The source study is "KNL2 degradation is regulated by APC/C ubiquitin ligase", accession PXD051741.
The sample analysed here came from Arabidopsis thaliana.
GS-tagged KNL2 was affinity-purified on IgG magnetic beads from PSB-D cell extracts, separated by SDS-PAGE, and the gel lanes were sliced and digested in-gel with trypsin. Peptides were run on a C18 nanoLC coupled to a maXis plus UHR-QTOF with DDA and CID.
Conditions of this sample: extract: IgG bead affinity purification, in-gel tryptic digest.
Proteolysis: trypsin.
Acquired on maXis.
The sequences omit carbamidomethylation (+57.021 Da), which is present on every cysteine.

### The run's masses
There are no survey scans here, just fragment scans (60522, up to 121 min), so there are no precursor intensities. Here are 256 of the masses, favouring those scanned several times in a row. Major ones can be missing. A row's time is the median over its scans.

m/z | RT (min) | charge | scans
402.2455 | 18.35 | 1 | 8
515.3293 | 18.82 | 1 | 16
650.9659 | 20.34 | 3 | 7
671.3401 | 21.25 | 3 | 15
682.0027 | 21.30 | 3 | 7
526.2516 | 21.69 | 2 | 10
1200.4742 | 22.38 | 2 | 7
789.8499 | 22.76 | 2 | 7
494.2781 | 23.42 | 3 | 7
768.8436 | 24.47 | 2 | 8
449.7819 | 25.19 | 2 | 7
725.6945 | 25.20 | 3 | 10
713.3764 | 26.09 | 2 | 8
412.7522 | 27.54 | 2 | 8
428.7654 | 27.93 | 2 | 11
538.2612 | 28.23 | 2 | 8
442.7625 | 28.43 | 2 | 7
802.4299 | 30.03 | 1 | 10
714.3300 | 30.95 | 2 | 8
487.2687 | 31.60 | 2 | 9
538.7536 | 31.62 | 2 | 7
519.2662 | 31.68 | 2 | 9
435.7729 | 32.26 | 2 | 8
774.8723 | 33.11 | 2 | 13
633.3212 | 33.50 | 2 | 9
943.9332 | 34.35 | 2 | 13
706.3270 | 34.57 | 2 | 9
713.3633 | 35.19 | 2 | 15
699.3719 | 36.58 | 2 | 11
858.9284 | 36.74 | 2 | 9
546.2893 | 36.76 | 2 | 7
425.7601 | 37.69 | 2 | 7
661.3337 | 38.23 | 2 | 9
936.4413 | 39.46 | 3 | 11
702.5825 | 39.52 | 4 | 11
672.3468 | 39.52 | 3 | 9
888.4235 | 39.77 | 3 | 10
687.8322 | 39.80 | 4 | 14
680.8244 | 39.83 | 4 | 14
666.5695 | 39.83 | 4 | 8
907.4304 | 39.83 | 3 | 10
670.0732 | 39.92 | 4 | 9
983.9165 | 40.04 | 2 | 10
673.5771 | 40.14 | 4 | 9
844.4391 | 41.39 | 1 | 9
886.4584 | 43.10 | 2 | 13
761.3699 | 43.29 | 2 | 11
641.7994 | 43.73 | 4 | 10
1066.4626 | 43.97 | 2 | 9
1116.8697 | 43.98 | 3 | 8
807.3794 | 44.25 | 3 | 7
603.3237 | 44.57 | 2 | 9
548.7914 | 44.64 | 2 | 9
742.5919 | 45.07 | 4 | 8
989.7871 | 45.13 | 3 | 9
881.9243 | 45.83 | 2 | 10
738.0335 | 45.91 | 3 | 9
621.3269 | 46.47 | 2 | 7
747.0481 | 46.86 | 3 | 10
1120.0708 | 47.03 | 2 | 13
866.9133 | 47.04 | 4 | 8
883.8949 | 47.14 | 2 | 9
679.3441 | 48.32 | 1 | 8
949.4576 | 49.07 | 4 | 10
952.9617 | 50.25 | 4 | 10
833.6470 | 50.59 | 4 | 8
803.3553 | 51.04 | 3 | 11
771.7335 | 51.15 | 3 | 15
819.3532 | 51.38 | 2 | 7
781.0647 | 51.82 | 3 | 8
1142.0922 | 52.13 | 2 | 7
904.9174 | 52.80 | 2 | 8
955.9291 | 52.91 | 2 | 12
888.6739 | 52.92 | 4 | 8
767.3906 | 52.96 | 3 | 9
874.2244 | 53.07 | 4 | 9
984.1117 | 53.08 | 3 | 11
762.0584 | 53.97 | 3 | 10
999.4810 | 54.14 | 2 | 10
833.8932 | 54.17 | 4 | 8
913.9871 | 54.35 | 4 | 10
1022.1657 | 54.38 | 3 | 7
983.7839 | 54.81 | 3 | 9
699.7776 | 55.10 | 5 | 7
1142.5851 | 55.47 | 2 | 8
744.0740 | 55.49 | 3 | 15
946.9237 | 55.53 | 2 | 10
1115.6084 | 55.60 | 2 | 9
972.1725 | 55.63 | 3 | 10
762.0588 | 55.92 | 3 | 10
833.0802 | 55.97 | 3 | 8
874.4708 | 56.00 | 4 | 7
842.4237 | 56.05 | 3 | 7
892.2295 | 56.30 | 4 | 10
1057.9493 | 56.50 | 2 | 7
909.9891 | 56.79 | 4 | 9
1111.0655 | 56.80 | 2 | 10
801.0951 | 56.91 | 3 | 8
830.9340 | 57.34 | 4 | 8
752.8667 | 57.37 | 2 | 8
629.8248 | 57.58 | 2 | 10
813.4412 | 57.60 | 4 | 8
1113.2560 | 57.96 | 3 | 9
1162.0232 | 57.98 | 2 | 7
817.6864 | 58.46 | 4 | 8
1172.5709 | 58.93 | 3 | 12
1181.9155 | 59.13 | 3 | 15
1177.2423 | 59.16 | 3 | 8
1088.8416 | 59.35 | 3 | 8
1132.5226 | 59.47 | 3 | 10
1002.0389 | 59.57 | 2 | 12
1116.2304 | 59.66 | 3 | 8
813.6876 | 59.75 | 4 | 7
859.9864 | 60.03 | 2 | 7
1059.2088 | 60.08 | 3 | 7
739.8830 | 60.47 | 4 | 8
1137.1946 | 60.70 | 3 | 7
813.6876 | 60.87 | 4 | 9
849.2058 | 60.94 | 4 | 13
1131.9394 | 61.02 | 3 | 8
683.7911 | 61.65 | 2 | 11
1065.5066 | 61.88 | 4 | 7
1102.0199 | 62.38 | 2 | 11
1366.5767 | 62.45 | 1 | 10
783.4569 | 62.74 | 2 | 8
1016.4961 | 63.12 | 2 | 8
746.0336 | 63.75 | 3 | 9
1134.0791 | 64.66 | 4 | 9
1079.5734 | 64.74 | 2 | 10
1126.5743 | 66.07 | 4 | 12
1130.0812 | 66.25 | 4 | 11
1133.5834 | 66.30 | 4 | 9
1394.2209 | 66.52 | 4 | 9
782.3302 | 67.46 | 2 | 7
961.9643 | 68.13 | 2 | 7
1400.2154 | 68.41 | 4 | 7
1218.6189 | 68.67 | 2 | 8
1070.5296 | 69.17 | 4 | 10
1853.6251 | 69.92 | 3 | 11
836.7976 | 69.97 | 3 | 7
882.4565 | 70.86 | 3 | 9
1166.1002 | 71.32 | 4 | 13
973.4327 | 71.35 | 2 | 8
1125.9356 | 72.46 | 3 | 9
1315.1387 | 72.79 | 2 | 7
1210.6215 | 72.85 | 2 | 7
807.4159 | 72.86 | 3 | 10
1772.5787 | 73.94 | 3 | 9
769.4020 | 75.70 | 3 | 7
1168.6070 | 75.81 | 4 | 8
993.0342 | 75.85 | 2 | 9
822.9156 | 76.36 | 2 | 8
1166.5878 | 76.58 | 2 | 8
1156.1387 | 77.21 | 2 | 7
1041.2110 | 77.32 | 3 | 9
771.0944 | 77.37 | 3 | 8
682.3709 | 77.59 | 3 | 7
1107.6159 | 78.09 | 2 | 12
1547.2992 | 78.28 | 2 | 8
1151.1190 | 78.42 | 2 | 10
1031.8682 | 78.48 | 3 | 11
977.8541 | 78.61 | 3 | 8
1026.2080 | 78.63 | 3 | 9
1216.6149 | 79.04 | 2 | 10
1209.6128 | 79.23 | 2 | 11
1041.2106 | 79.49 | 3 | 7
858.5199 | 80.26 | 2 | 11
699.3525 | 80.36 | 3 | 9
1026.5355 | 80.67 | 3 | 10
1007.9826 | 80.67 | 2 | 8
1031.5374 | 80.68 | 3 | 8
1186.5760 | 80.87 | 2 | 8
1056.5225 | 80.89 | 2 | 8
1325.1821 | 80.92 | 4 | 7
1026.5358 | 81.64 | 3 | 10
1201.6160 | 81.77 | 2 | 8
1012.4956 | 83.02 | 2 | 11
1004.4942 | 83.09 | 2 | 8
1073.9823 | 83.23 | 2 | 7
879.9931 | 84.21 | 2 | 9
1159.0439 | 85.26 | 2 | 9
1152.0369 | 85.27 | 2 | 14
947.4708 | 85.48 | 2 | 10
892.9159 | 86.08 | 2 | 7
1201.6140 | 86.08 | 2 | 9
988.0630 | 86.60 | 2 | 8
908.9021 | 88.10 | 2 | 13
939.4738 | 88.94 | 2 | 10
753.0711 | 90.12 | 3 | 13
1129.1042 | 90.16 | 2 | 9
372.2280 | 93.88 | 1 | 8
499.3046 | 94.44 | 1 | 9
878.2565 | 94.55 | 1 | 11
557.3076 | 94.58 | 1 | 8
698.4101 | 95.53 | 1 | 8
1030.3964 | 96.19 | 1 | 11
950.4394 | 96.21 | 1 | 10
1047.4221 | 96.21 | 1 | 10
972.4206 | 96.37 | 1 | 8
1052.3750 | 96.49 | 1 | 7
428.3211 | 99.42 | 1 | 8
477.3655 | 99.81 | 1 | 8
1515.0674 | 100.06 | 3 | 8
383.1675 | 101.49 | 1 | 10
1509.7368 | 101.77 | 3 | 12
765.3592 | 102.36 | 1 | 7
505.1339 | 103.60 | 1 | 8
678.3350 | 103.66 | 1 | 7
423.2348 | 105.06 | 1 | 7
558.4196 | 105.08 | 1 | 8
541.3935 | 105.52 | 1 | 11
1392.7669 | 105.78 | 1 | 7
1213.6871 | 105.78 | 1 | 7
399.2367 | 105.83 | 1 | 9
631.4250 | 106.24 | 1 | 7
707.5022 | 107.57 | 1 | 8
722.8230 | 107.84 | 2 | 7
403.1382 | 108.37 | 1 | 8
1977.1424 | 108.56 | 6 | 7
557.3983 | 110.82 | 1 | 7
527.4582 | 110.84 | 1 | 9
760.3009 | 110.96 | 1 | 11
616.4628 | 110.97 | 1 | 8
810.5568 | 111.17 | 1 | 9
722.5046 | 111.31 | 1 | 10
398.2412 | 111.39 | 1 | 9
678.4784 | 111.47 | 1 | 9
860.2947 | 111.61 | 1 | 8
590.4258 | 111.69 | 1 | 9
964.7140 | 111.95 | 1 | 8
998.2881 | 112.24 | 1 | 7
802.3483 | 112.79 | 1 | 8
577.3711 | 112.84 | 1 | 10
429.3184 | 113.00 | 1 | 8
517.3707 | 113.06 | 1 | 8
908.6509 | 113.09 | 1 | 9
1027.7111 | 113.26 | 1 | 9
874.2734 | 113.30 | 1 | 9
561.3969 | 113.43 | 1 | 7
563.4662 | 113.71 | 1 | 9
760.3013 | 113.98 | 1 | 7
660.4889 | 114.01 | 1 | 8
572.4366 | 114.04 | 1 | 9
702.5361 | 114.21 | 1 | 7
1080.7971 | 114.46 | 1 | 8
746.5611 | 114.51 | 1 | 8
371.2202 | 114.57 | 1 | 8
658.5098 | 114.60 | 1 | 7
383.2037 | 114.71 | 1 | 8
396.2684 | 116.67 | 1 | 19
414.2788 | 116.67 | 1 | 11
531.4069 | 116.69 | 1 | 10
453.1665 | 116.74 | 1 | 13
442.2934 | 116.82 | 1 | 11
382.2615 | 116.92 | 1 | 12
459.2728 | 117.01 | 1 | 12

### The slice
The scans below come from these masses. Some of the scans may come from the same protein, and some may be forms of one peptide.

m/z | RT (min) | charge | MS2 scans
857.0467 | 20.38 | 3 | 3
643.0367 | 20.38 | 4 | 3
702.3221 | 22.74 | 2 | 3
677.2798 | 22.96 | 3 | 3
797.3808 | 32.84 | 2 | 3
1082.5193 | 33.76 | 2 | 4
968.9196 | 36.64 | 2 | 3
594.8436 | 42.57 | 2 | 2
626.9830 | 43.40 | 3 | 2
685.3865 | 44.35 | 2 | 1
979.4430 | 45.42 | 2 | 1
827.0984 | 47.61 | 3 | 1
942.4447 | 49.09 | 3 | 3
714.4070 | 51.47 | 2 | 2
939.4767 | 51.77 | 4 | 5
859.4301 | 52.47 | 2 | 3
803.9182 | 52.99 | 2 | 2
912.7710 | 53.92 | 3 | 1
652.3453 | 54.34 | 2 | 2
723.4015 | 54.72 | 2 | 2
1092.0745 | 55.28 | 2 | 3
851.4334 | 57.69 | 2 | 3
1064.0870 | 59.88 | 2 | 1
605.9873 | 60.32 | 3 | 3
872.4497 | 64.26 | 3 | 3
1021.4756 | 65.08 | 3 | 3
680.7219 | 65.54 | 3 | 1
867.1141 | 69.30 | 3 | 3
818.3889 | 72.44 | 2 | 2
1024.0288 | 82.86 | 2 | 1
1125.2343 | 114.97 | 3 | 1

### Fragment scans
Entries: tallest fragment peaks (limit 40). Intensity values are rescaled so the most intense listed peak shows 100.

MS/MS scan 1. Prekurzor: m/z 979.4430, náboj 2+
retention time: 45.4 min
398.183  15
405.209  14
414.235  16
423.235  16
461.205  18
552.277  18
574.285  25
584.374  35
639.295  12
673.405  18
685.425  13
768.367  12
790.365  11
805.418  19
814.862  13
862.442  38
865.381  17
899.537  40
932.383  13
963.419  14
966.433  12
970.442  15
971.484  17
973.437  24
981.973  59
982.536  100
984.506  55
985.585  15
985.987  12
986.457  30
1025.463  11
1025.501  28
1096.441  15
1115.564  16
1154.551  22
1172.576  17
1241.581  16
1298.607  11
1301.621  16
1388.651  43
Ranked matches: {"DLTSNEGSEYGGPVEFTR": "near certain"}
Peaks accounted for: 423.235 (y3+), 552.277 (y4+), 574.285 (int PVEFT), 805.418 (y7+), 814.862 (y15++), 862.442 (y8+), 865.381 (y16++), 970.442 (precursor-H2O++), 1025.501 (y9+), 1096.441 (b10+), 1154.551 (y10+), 1241.581 (y11+), 1298.607 (y12+)

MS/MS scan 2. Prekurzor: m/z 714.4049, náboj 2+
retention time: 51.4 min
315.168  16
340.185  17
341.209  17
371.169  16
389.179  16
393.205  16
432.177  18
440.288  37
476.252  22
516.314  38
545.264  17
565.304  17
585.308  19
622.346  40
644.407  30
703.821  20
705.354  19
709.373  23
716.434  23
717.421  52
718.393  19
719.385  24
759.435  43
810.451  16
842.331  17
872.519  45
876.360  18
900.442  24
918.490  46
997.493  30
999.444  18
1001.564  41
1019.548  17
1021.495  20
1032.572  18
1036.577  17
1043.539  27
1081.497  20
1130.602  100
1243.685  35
Ranked matches: {"ALIEELDKVIER": "near certain"}
Peaks accounted for: 516.314 (y4+), 622.346 (y10++), 644.407 (y5+), 759.435 (y6+), 872.519 (y7+), 1001.564 (y8+), 1130.602 (y9+), 1243.685 (y10+)

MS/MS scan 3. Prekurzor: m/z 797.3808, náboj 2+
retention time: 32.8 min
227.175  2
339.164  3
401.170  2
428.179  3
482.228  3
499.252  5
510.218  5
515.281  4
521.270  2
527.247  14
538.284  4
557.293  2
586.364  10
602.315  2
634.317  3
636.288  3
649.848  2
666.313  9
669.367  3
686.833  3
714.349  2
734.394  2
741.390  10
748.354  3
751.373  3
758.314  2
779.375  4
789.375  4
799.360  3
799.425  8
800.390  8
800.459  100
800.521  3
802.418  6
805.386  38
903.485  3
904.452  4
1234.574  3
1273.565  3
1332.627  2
Ranked matches: {"VYPSENVPGVTEM[Oxidation]R": "very likely"}
Peaks accounted for: 634.317 (y12-CH4SO++), 666.313 (y12++), 741.390 (y7-CH4SO+), 789.375 (b7+), 805.386 (y7+), 904.452 (y8+), 1234.574 (y11+)

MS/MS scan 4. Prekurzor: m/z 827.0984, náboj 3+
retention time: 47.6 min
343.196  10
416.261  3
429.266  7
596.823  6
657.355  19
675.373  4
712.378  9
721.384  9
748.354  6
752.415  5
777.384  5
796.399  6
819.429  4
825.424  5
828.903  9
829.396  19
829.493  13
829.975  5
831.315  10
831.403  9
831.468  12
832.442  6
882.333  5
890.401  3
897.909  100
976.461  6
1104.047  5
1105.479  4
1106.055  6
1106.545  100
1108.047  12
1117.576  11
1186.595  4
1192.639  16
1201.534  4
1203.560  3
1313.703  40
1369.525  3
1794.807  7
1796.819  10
Ranked matches: {"M[Oxidation]KETEIVEPLTPSVLQNLEHR": "very likely"}
Peaks accounted for: 596.823 (y10++), 748.354 (b6+), 752.415 (y13++), 777.384 (b14-NH3++), 796.399 (y6+), 976.461 (b8+), 1186.595 (b10+), 1192.639 (y10+)

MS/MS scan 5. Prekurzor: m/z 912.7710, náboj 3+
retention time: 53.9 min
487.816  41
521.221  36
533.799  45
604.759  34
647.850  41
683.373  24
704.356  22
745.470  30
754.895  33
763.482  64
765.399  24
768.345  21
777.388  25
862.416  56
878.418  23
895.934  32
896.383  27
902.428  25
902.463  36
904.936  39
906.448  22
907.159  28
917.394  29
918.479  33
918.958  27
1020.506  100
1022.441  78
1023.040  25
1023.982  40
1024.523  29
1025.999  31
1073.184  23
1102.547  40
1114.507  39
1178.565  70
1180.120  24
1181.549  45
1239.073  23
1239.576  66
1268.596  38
Ranked matches: {"ISDRPTSPVILDAYWGSEDISGDDK": "very likely"}
Peaks accounted for: 521.221 (y5+), 533.799 (b10++), 604.759 (y11++), 647.850 (b12++), 683.373 (b13++), 1268.596 (y23++)

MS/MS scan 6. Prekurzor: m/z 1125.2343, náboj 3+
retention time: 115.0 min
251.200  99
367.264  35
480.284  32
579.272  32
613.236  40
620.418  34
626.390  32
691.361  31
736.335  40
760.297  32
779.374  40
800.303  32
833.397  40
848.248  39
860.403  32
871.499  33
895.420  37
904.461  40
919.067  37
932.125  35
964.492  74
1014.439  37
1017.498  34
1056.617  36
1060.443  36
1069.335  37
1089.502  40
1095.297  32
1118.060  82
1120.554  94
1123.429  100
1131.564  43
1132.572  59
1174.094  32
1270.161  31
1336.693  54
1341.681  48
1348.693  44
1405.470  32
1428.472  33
Ranked matches: no confident match

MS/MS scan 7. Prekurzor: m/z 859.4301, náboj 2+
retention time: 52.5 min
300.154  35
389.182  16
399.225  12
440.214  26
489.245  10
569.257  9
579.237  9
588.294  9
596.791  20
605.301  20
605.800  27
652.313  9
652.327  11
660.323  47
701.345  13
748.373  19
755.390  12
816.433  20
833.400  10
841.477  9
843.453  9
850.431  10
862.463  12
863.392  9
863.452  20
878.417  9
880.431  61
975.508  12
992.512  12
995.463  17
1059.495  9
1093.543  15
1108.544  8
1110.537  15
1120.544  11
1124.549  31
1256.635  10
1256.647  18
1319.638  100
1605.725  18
Ranked matches: {"GLEVPNLDPIYANM[Oxidation]R": "very likely"}
Peaks accounted for: 300.154 (b3+), 399.225 (b4+), 440.214 (int EVPN), 660.323 (y11++), 701.345 (y12-NH3++), 816.433 (y7-CH4SO+), 850.431 (precursor-H2O++), 880.431 (y7+), 995.463 (y8+), 1108.544 (y9+), 1319.638 (y11+)

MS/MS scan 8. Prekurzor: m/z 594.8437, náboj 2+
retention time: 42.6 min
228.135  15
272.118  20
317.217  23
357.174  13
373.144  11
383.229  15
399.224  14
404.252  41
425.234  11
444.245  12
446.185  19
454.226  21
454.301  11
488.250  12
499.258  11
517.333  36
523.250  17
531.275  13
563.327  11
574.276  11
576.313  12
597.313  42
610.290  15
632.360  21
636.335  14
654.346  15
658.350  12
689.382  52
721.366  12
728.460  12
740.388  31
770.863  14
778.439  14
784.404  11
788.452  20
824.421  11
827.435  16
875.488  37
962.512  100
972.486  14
Ranked matches: {"LISSVGDISLGK": "near certain"}
Peaks accounted for: 317.217 (y3+), 383.229 (b4-H2O+), 404.252 (y4+), 517.333 (y5+), 632.360 (y6+), 654.346 (b7-H2O+), 689.382 (y7+), 788.452 (y8+), 875.488 (y9+), 962.512 (y10+)

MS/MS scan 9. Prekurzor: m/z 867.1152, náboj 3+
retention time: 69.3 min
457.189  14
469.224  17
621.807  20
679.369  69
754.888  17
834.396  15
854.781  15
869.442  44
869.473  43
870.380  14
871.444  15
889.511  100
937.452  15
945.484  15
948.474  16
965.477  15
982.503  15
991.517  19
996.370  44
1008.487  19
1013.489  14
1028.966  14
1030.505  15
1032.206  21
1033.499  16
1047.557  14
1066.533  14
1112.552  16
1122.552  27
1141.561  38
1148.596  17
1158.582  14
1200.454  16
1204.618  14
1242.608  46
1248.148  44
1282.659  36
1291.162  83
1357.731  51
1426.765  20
Ranked matches: {"KIEDFMYTITPEEIPFQLGLSK": "toss-up"}
Peaks accounted for: 457.189 (int TPEE), 469.224 (b4-NH3+), 621.807 (b10++), 679.369 (y12++), 889.511 (y8+), 1033.499 (b17-NH3++), 1141.561 (b9+), 1242.608 (b10+), 1357.731 (y12+)

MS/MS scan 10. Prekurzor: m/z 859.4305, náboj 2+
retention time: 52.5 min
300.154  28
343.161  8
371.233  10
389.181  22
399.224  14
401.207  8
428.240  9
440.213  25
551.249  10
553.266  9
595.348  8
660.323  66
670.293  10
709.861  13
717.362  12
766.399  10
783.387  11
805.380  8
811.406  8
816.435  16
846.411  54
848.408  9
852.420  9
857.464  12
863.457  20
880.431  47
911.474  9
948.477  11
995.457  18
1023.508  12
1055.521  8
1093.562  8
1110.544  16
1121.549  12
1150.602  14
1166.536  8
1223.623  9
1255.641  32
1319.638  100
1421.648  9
The same precursor as scan 7 and at about the same time. Recurring here: scan 7's b3+, b4+, y7+, y8+, y11+ and y11++.
Ranked matches: {"GLEVPNLDPIYANM[Oxidation]R": "very likely"}
Peaks accounted for: 300.154 (b3+), 343.161 (int NLD), 399.224 (b4+), 440.213 (int EVPN), 660.323 (y11++), 670.293 (y5+), 709.861 (y12++), 783.387 (y6+), 816.435 (y7-CH4SO+), 880.431 (y7+), 995.457 (y8+), 1255.641 (y11-CH4SO+), 1319.638 (y11+)

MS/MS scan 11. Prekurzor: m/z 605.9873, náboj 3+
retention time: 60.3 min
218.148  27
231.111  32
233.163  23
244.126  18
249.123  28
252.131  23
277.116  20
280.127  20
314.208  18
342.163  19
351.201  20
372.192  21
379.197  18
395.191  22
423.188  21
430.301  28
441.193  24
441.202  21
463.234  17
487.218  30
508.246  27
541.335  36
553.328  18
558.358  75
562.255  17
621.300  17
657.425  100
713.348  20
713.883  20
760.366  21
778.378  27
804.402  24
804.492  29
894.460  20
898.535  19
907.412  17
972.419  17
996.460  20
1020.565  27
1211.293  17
Ranked matches: {"EFLDKYESFVQLVAK": "near certain"}
Peaks accounted for: 218.148 (y2+), 244.126 (int DK), 249.123 (a2+), 277.116 (b2+), 372.192 (b3-H2O+), 430.301 (y4+), 487.218 (b4-H2O+), 541.335 (y5-NH3+), 558.358 (y5+), 657.425 (y6+), 713.883 (y12++), 778.378 (b6-H2O+), 804.492 (y7+), 907.412 (b7-H2O+), 1020.565 (y9+)

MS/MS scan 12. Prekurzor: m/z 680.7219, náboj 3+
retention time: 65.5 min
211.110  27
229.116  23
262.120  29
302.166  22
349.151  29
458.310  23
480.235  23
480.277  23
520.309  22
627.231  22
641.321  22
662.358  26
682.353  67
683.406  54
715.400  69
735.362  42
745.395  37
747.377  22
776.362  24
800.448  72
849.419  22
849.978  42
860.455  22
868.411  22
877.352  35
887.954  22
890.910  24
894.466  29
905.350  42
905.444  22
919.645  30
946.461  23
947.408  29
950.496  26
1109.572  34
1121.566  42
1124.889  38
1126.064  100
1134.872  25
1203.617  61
Ranked matches: {"EVLVGLLLGGLQIESDKEK": "very likely"}
Peaks accounted for: 211.110 (b2-H2O+), 229.116 (b2+), 480.235 (y8-NH3++), 480.277 (b5-H2O+), 715.400 (y13++), 735.362 (y6+), 800.448 (y15++), 849.978 (y16++), 1203.617 (y11+)

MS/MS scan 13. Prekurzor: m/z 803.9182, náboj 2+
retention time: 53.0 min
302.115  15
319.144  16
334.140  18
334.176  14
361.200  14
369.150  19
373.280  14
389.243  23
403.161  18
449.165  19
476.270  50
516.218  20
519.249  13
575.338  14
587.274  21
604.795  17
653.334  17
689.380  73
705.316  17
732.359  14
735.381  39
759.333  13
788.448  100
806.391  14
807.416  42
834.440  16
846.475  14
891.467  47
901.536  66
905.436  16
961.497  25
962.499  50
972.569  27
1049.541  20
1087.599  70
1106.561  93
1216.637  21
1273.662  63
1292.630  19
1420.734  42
Ranked matches: {"SVFGEDALVNVSIEK": "near certain"}
Peaks accounted for: 334.140 (int FGE), 334.176 (b3+), 389.243 (y3+), 449.165 (int FGED), 476.270 (y4+), 575.338 (y5+), 689.380 (y6+), 788.448 (y7+), 901.536 (y8+), 972.569 (y9+), 1087.599 (y10+), 1216.637 (y11+), 1273.662 (y12+), 1420.734 (y13+)

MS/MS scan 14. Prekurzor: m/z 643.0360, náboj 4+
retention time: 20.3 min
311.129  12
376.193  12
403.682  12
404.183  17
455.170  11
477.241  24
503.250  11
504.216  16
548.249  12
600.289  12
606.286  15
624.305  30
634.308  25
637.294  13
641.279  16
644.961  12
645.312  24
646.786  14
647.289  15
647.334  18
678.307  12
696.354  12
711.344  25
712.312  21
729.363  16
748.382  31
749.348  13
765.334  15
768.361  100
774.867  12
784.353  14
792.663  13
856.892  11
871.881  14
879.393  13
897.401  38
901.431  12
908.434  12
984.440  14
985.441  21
Ranked matches: {"ETPGHHAPVSNTDNQSEGSFTSNR": "very likely"}
Peaks accounted for: 376.193 (y3+), 477.241 (y4+), 504.216 (b5-H2O+), 624.305 (y5+), 641.279 (b6-H2O+), 711.344 (y6+), 712.312 (b7-H2O+), 768.361 (y7+), 784.353 (b15-H2O++), 871.881 (y16++), 879.393 (y8-H2O+), 897.401 (y8+), 908.434 (b9-H2O+), 984.440 (y9+)

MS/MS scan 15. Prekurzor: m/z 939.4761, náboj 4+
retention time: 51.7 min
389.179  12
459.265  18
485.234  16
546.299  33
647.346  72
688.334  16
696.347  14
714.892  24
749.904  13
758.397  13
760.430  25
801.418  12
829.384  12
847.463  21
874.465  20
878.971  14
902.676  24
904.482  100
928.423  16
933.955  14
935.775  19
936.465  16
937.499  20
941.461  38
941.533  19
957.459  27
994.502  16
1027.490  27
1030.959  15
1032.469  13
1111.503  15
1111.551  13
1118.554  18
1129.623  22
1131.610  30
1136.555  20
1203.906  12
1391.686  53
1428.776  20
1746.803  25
Ranked matches: {"KPVILADGTYATQSAASETTFSSPTVVQGSLTSGNLR": "very likely"}
Peaks accounted for: 459.265 (y4+), 546.299 (y5+), 647.346 (y6+), 714.892 (y14++), 749.904 (b15-H2O++), 760.430 (y7+), 847.463 (y8+), 904.482 (y9+), 994.502 (b20-H2O++), 1111.551 (b22-H2O++), 1129.623 (b11+), 1131.610 (y11+), 1428.776 (y14+)

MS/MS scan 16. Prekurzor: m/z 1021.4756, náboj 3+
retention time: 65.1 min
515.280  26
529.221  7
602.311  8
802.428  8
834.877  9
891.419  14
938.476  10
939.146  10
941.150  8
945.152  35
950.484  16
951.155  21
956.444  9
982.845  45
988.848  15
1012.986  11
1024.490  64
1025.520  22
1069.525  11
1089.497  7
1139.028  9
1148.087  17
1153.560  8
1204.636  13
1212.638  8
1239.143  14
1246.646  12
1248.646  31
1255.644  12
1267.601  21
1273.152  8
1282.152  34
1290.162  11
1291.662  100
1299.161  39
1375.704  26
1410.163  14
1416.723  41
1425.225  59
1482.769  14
Ranked matches: {"NEGDLGTVVDEEEELQKEIQETAEETK": "toss-up"}
Peaks accounted for: 529.221 (b5+), 1089.497 (y18++), 1139.028 (y19++), 1267.601 (y22++), 1410.163 (y25++)

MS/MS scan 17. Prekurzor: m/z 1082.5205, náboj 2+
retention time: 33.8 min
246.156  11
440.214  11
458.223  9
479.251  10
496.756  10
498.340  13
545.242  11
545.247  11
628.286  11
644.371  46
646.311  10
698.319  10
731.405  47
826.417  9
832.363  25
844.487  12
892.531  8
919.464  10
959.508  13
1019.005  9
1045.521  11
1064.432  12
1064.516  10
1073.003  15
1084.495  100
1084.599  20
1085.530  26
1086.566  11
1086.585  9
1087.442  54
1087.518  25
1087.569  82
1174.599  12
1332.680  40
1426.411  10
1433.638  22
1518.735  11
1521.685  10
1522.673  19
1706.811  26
Ranked matches: {"AGETVSTADGTTNDISPTTVAR": "very likely"}
Peaks accounted for: 246.156 (y2+), 440.214 (b5-H2O+), 458.223 (b5+), 545.247 (b6+), 628.286 (b7-H2O+), 644.371 (y6+), 646.311 (b7+), 731.405 (y7+), 832.363 (b9+), 844.487 (y8+), 959.508 (y9+), 1174.599 (y11+), 1332.680 (y13+), 1433.638 (b15+), 1518.735 (y15+), 1706.811 (y17+)

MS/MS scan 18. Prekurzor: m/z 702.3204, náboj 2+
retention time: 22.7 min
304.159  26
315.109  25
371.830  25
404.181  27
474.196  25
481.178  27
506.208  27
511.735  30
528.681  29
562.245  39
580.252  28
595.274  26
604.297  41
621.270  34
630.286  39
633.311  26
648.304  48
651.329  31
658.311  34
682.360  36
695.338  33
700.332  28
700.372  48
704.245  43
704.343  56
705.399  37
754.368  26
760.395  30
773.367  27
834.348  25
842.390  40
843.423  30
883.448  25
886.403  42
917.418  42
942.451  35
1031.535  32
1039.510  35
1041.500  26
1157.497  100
Ranked matches: {"FVDEACHQIER": "very likely"}
Peaks accounted for: 304.159 (y2+), 562.245 (b5+), 682.360 (y5+), 842.390 (y6+), 1157.497 (y9+)

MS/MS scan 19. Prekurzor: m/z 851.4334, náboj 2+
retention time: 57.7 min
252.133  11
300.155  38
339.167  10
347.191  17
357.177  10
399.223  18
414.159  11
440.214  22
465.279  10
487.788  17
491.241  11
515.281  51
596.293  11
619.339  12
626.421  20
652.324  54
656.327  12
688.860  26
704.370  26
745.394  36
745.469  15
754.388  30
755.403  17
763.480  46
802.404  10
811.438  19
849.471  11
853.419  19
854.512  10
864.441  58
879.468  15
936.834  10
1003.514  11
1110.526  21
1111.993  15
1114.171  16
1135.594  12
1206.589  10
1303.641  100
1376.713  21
Compared with scan 7, the neutral mass is about 15.99 Da lighter. Shared peaks include scan 7's b3+ and b4+. Moved by the same mass, divided by the ion's charge: that scan's y7+ to 864.441, y11+ to 1303.641, y11++ to 652.324.
Ranked matches: {"GLEVPNLDPIYANMR": "very likely"}
Peaks accounted for: 300.155 (b3+), 399.223 (b4+), 440.214 (int EVPN), 491.241 (y4+), 652.324 (y11++), 864.441 (y7+), 1206.589 (y10+), 1303.641 (y11+)

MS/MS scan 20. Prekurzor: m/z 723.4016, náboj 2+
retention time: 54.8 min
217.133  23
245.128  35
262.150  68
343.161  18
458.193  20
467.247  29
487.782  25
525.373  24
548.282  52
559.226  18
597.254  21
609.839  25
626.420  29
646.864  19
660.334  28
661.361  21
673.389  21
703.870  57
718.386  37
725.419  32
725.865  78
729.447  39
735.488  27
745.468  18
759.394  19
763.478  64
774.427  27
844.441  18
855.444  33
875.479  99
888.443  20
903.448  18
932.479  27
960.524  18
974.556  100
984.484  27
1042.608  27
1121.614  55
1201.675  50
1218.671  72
Ranked matches: {"NLPFVTTNIDALK": "near certain"}
Peaks accounted for: 343.161 (int NID), 487.782 (y9++), 609.839 (y11++), 660.334 (int PFVTTN), 673.389 (y6+), 774.427 (y7+), 875.479 (y8+), 974.556 (y9+), 1121.614 (y10+), 1218.671 (y11+)

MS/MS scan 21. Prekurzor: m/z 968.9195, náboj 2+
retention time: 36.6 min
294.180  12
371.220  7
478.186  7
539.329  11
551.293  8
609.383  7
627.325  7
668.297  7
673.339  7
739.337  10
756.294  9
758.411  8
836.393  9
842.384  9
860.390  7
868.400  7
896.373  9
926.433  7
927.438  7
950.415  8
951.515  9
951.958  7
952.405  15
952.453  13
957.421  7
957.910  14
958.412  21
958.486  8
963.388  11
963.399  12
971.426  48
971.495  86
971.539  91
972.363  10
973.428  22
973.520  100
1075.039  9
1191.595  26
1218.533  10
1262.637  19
Ranked matches: {"STTTTYYDHSNDAWFK": "toss-up"}
Peaks accounted for: 294.180 (y2+), 551.293 (y4+)

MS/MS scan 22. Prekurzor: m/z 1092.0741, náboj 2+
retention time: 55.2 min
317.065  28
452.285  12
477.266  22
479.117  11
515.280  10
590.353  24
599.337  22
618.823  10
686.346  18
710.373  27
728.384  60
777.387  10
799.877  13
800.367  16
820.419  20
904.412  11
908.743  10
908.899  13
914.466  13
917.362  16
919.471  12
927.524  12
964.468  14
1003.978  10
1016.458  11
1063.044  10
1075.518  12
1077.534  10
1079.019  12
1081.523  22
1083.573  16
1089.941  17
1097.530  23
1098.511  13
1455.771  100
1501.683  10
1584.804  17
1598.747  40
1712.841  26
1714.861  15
Ranked matches: {"LAATIEEPPALELASSASGEVK": "toss-up"}
Peaks accounted for: 452.285 (b5-H2O+), 599.337 (b6+), 710.373 (b7-H2O+), 728.384 (b7+), 1077.534 (y11+), 1083.573 (precursor-NH3++), 1455.771 (y15+), 1584.804 (y16+)

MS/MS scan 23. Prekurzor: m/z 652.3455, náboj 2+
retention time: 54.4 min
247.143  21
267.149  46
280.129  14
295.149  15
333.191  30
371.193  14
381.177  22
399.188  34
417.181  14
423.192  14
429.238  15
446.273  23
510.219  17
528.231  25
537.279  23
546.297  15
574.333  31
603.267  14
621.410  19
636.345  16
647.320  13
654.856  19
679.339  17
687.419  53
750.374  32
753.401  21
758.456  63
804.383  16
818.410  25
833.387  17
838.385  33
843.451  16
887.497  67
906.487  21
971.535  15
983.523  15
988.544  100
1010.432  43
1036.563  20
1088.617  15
Ranked matches: {"ESVTEALQLWK": "near certain"}
Peaks accounted for: 333.191 (y2+), 399.188 (b4-H2O+), 446.273 (y3+), 528.231 (b5-H2O+), 574.333 (y4+), 687.419 (y5+), 758.456 (y6+), 887.497 (y7+), 988.544 (y8+)

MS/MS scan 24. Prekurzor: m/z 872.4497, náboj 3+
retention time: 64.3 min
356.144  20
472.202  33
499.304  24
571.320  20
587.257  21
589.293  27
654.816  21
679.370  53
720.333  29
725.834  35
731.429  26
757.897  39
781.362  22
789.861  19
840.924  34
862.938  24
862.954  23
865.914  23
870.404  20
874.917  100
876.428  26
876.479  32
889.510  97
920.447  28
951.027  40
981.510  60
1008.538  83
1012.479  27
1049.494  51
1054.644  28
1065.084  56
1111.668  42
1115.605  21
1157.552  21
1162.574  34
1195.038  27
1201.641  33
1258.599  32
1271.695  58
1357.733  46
Ranked matches: {"KIEDFM[Oxidation]YTITPEEIPFQLGLSK": "toss-up"}
Peaks accounted for: 679.370 (y12++), 889.510 (y8+), 1157.552 (b9+), 1258.599 (b10+), 1357.733 (y12+)

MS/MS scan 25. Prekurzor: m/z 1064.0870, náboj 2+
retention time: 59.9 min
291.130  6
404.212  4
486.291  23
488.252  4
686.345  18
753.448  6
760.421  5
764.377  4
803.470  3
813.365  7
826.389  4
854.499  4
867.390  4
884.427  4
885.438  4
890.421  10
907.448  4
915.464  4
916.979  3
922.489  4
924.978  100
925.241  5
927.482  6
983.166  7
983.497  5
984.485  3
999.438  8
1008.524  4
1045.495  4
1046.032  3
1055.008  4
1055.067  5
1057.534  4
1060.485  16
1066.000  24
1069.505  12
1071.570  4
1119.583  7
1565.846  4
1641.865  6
Ranked matches: {"LATLYLQDNQLTGPIPEIK": "very likely"}
Peaks accounted for: 486.291 (y4+), 753.448 (y7+), 803.470 (b7+), 854.499 (y8+), 1055.067 (precursor-H2O++), 1565.846 (y14+), 1641.865 (b15+)

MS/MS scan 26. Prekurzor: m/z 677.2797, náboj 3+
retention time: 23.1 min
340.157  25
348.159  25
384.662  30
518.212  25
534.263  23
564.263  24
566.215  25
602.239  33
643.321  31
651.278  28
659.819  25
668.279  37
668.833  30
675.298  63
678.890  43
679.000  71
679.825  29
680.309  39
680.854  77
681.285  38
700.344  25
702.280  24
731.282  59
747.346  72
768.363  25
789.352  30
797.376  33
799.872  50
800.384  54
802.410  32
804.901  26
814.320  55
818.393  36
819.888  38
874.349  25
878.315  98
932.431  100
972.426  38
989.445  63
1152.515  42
Ranked matches: {"KDNDEEM[Oxidation]YGNADEQLDK": "very likely"}
Peaks accounted for: 340.157 (b3-H2O+), 602.239 (b5+), 731.282 (b6+), 747.346 (y6+), 800.384 (y7-H2O+), 814.320 (b7-CH4SO+), 818.393 (y7+), 878.315 (b7+), 932.431 (y8+), 972.426 (y9-NH3+), 989.445 (y9+), 1152.515 (y10+)

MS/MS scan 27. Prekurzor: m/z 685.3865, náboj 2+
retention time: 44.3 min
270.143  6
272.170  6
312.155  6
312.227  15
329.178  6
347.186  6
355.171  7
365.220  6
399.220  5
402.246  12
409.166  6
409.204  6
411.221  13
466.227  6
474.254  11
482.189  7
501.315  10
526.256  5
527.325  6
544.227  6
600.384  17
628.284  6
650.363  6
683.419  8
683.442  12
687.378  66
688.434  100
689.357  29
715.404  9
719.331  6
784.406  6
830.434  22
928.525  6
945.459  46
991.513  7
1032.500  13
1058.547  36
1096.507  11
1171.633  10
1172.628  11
Ranked matches: {"VVILDDDVVVQR": "near certain"}
Peaks accounted for: 312.227 (b3+), 402.246 (y3+), 501.315 (y4+), 600.384 (y5+), 715.404 (y6+), 830.434 (y7+), 945.459 (y8+), 1058.547 (y9+), 1171.633 (y10+), 1172.628 (y10+ 13C)

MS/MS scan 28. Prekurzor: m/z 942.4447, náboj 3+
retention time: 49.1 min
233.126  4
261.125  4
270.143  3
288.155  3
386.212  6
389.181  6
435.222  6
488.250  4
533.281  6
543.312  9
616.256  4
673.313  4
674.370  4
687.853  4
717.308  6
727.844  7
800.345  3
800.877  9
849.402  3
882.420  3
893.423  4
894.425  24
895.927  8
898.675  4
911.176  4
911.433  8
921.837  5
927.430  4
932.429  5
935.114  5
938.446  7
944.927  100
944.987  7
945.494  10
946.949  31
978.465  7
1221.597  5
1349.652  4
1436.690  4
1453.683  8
Ranked matches: {"DTQEAATTSGDSISSPISVSEQTFPNR": "toss-up"}
Peaks accounted for: 386.212 (y3+), 533.281 (y4+), 616.256 (b6+), 687.853 (y12++), 717.308 (b7+), 800.345 (b8-H2O+), 978.465 (y8+)

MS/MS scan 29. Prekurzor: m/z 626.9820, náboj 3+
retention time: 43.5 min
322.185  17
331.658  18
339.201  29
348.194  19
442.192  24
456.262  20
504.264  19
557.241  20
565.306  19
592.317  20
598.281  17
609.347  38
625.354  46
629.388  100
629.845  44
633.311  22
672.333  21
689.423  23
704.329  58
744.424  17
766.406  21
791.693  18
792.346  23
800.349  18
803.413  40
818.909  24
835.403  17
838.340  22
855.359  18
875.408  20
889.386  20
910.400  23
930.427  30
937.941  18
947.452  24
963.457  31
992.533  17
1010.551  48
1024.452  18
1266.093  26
Ranked matches: {"LADRDTYQIAVEDLEK": "likely"}
Peaks accounted for: 456.262 (b4+), 504.264 (y4+), 633.311 (y5+), 672.333 (b6+), 803.413 (y7+), 835.403 (b7+), 963.457 (b8+)

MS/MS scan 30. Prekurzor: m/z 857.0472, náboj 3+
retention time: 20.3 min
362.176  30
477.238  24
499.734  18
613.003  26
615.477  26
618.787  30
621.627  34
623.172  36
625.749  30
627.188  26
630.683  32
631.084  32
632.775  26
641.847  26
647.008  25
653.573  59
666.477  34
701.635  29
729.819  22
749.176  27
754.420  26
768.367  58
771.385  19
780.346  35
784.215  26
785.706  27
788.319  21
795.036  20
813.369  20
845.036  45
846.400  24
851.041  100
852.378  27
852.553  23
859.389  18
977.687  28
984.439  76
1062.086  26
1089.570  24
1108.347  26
Same neutral mass as scan 14, at another charge and at about the same time. Recurring here: that scan's y4+, y7+ and y9+.
Ranked matches: {"ETPGHHAPVSNTDNQSEGSFTSNR": "toss-up"}
Peaks accounted for: 477.238 (y4+), 768.367 (y7+), 780.346 (y22+++), 851.041 (precursor-H2O+++), 984.439 (y9+)

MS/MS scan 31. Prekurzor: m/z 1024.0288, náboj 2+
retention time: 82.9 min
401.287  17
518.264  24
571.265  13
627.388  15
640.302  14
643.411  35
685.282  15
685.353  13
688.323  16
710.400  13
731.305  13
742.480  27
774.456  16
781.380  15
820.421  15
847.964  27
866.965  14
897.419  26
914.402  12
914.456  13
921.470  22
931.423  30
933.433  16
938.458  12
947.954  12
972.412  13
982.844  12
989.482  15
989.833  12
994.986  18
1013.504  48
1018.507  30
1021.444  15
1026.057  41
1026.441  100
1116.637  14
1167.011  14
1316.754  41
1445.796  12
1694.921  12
Ranked matches: {"VSDWNESLQM[Oxidation]VVLELIR": "very likely"}
Peaks accounted for: 401.287 (y3+), 643.411 (y5+), 731.305 (b6+), 742.480 (y6+), 931.423 (b8+), 1116.637 (y9+), 1316.754 (y11+), 1445.796 (y12+)

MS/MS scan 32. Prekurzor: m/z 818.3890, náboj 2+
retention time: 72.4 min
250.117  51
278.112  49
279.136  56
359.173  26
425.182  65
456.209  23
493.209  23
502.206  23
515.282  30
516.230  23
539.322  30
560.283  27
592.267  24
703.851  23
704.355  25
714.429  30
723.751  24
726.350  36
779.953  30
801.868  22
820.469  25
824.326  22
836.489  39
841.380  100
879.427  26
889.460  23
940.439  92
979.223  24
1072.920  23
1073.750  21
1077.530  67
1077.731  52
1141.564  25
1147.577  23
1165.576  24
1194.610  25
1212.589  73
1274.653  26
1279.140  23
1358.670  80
Ranked matches: {"NYFASLVDFMVSDK": "very likely"}
Peaks accounted for: 250.117 (a2+), 278.112 (b2+), 425.182 (b3+), 493.209 (int VDFM), 726.350 (y6+), 841.380 (y7+), 940.439 (y8+), 1358.670 (y12+)

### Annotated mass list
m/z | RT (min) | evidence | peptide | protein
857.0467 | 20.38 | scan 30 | ETPGHHAPVSNTDNQSEGSFTSNR (uncertain) | TOR1, if the peptide is right
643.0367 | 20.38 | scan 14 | ETPGHHAPVSNTDNQSEGSFTSNR | TOR1
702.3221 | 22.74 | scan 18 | FVDEACHQIER | SEC3A
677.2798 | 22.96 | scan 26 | KDNDEEM[Oxidation]YGNADEQLDK | SKIP
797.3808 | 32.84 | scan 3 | VYPSENVPGVTEM[Oxidation]R | SEC3A (or a close relative)
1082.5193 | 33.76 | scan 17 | AGETVSTADGTTNDISPTTVAR | SUVR2
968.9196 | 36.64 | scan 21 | STTTTYYDHSNDAWFK (uncertain) | SKIP, if the peptide is right
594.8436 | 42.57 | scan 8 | LISSVGDISLGK | SUVR2
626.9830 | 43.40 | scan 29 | LADRDTYQIAVEDLEK (uncertain) | TOR1, if the peptide is right
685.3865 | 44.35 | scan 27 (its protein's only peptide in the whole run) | VVILDDDVVVQR | GAUT7 (rests on one peptide)
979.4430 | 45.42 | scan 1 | DLTSNEGSEYGGPVEFTR | KIN14M
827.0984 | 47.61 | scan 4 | M[Oxidation]KETEIVEPLTPSVLQNLEHR | At4g31480 (or a close relative)
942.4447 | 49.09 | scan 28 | DTQEAATTSGDSISSPISVSEQTFPNR (uncertain) | CAMTA6, if the peptide is right
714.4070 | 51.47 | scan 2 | ALIEELDKVIER | SEC3A (or a close relative)
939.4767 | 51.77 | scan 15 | KPVILADGTYATQSAASETTFSSPTVVQGSLTSGNLR | At4g31480 (or a close relative)
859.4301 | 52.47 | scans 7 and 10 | GLEVPNLDPIYANM[Oxidation]R | SEC3A (or a close relative)
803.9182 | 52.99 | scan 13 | SVFGEDALVNVSIEK | At4g31480
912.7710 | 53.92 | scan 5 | ISDRPTSPVILDAYWGSEDISGDDK | SUVR2
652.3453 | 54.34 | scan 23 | ESVTEALQLWK | TOR1
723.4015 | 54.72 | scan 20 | NLPFVTTNIDALK | SUVR2
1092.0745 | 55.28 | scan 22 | LAATIEEPPALELASSASGEVK (uncertain) | SUVR2, if the peptide is right
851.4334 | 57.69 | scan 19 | GLEVPNLDPIYANMR | SEC3A (or a close relative)
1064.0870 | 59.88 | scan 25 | LATLYLQDNQLTGPIPEIK | At5g16590
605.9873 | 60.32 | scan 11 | EFLDKYESFVQLVAK | SEC3A (or a close relative)
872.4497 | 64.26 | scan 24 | KIEDFM[Oxidation]YTITPEEIPFQLGLSK (uncertain) | SEC3A, if the peptide is right
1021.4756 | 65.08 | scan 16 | NEGDLGTVVDEEEELQKEIQETAEETK (uncertain) | SKIP, if the peptide is right
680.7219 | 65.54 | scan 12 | EVLVGLLLGGLQIESDKEK | OTP51
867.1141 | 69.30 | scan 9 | KIEDFMYTITPEEIPFQLGLSK (uncertain) | SEC3A, if the peptide is right
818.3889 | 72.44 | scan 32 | NYFASLVDFMVSDK | SEC3A
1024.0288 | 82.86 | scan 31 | VSDWNESLQM[Oxidation]VVLELIR | At4g31480 (or a close relative)
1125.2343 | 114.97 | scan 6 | unassigned | -

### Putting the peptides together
- Scans 2, 3, 7, 10, 11, 18, 19 and 32: 6 peptides of Exocyst complex component SEC3A (SEC3A, Q9SX85). These scans cover residues 307-318, 355-369, 395-408, 654-664 and 853-881 of its 887 residues. 4 of the peptides could also come from a close relative. Scans 9 and 24 may belong here too.
- Scans 4, 13, 15 and 31: 4 peptides of Coatomer subunit beta-1 (At4g31480, Q9SV21). These scans cover residues 123-143, 214-230, 511-547 and 899-913 of its 948 residues. 3 of the peptides could also come from a close relative.
- Scans 5, 8, 17 and 20: 4 peptides of Probable inactive histone-lysine N-methyltransferase SUVR2 (SUVR2, Q9FNC7). These scans cover residues 204-225, 323-335, 389-400 and 594-618 of its 717 residues. Scan 22 may belong here too.
- Scans 14 and 23: 2 peptides of Microtubule-associated protein TORTIFOLIA1 (TOR1, Q9T041). These scans cover residues 311-321 and 481-504 of its 864 residues. Scans 29 and 30 may belong here too.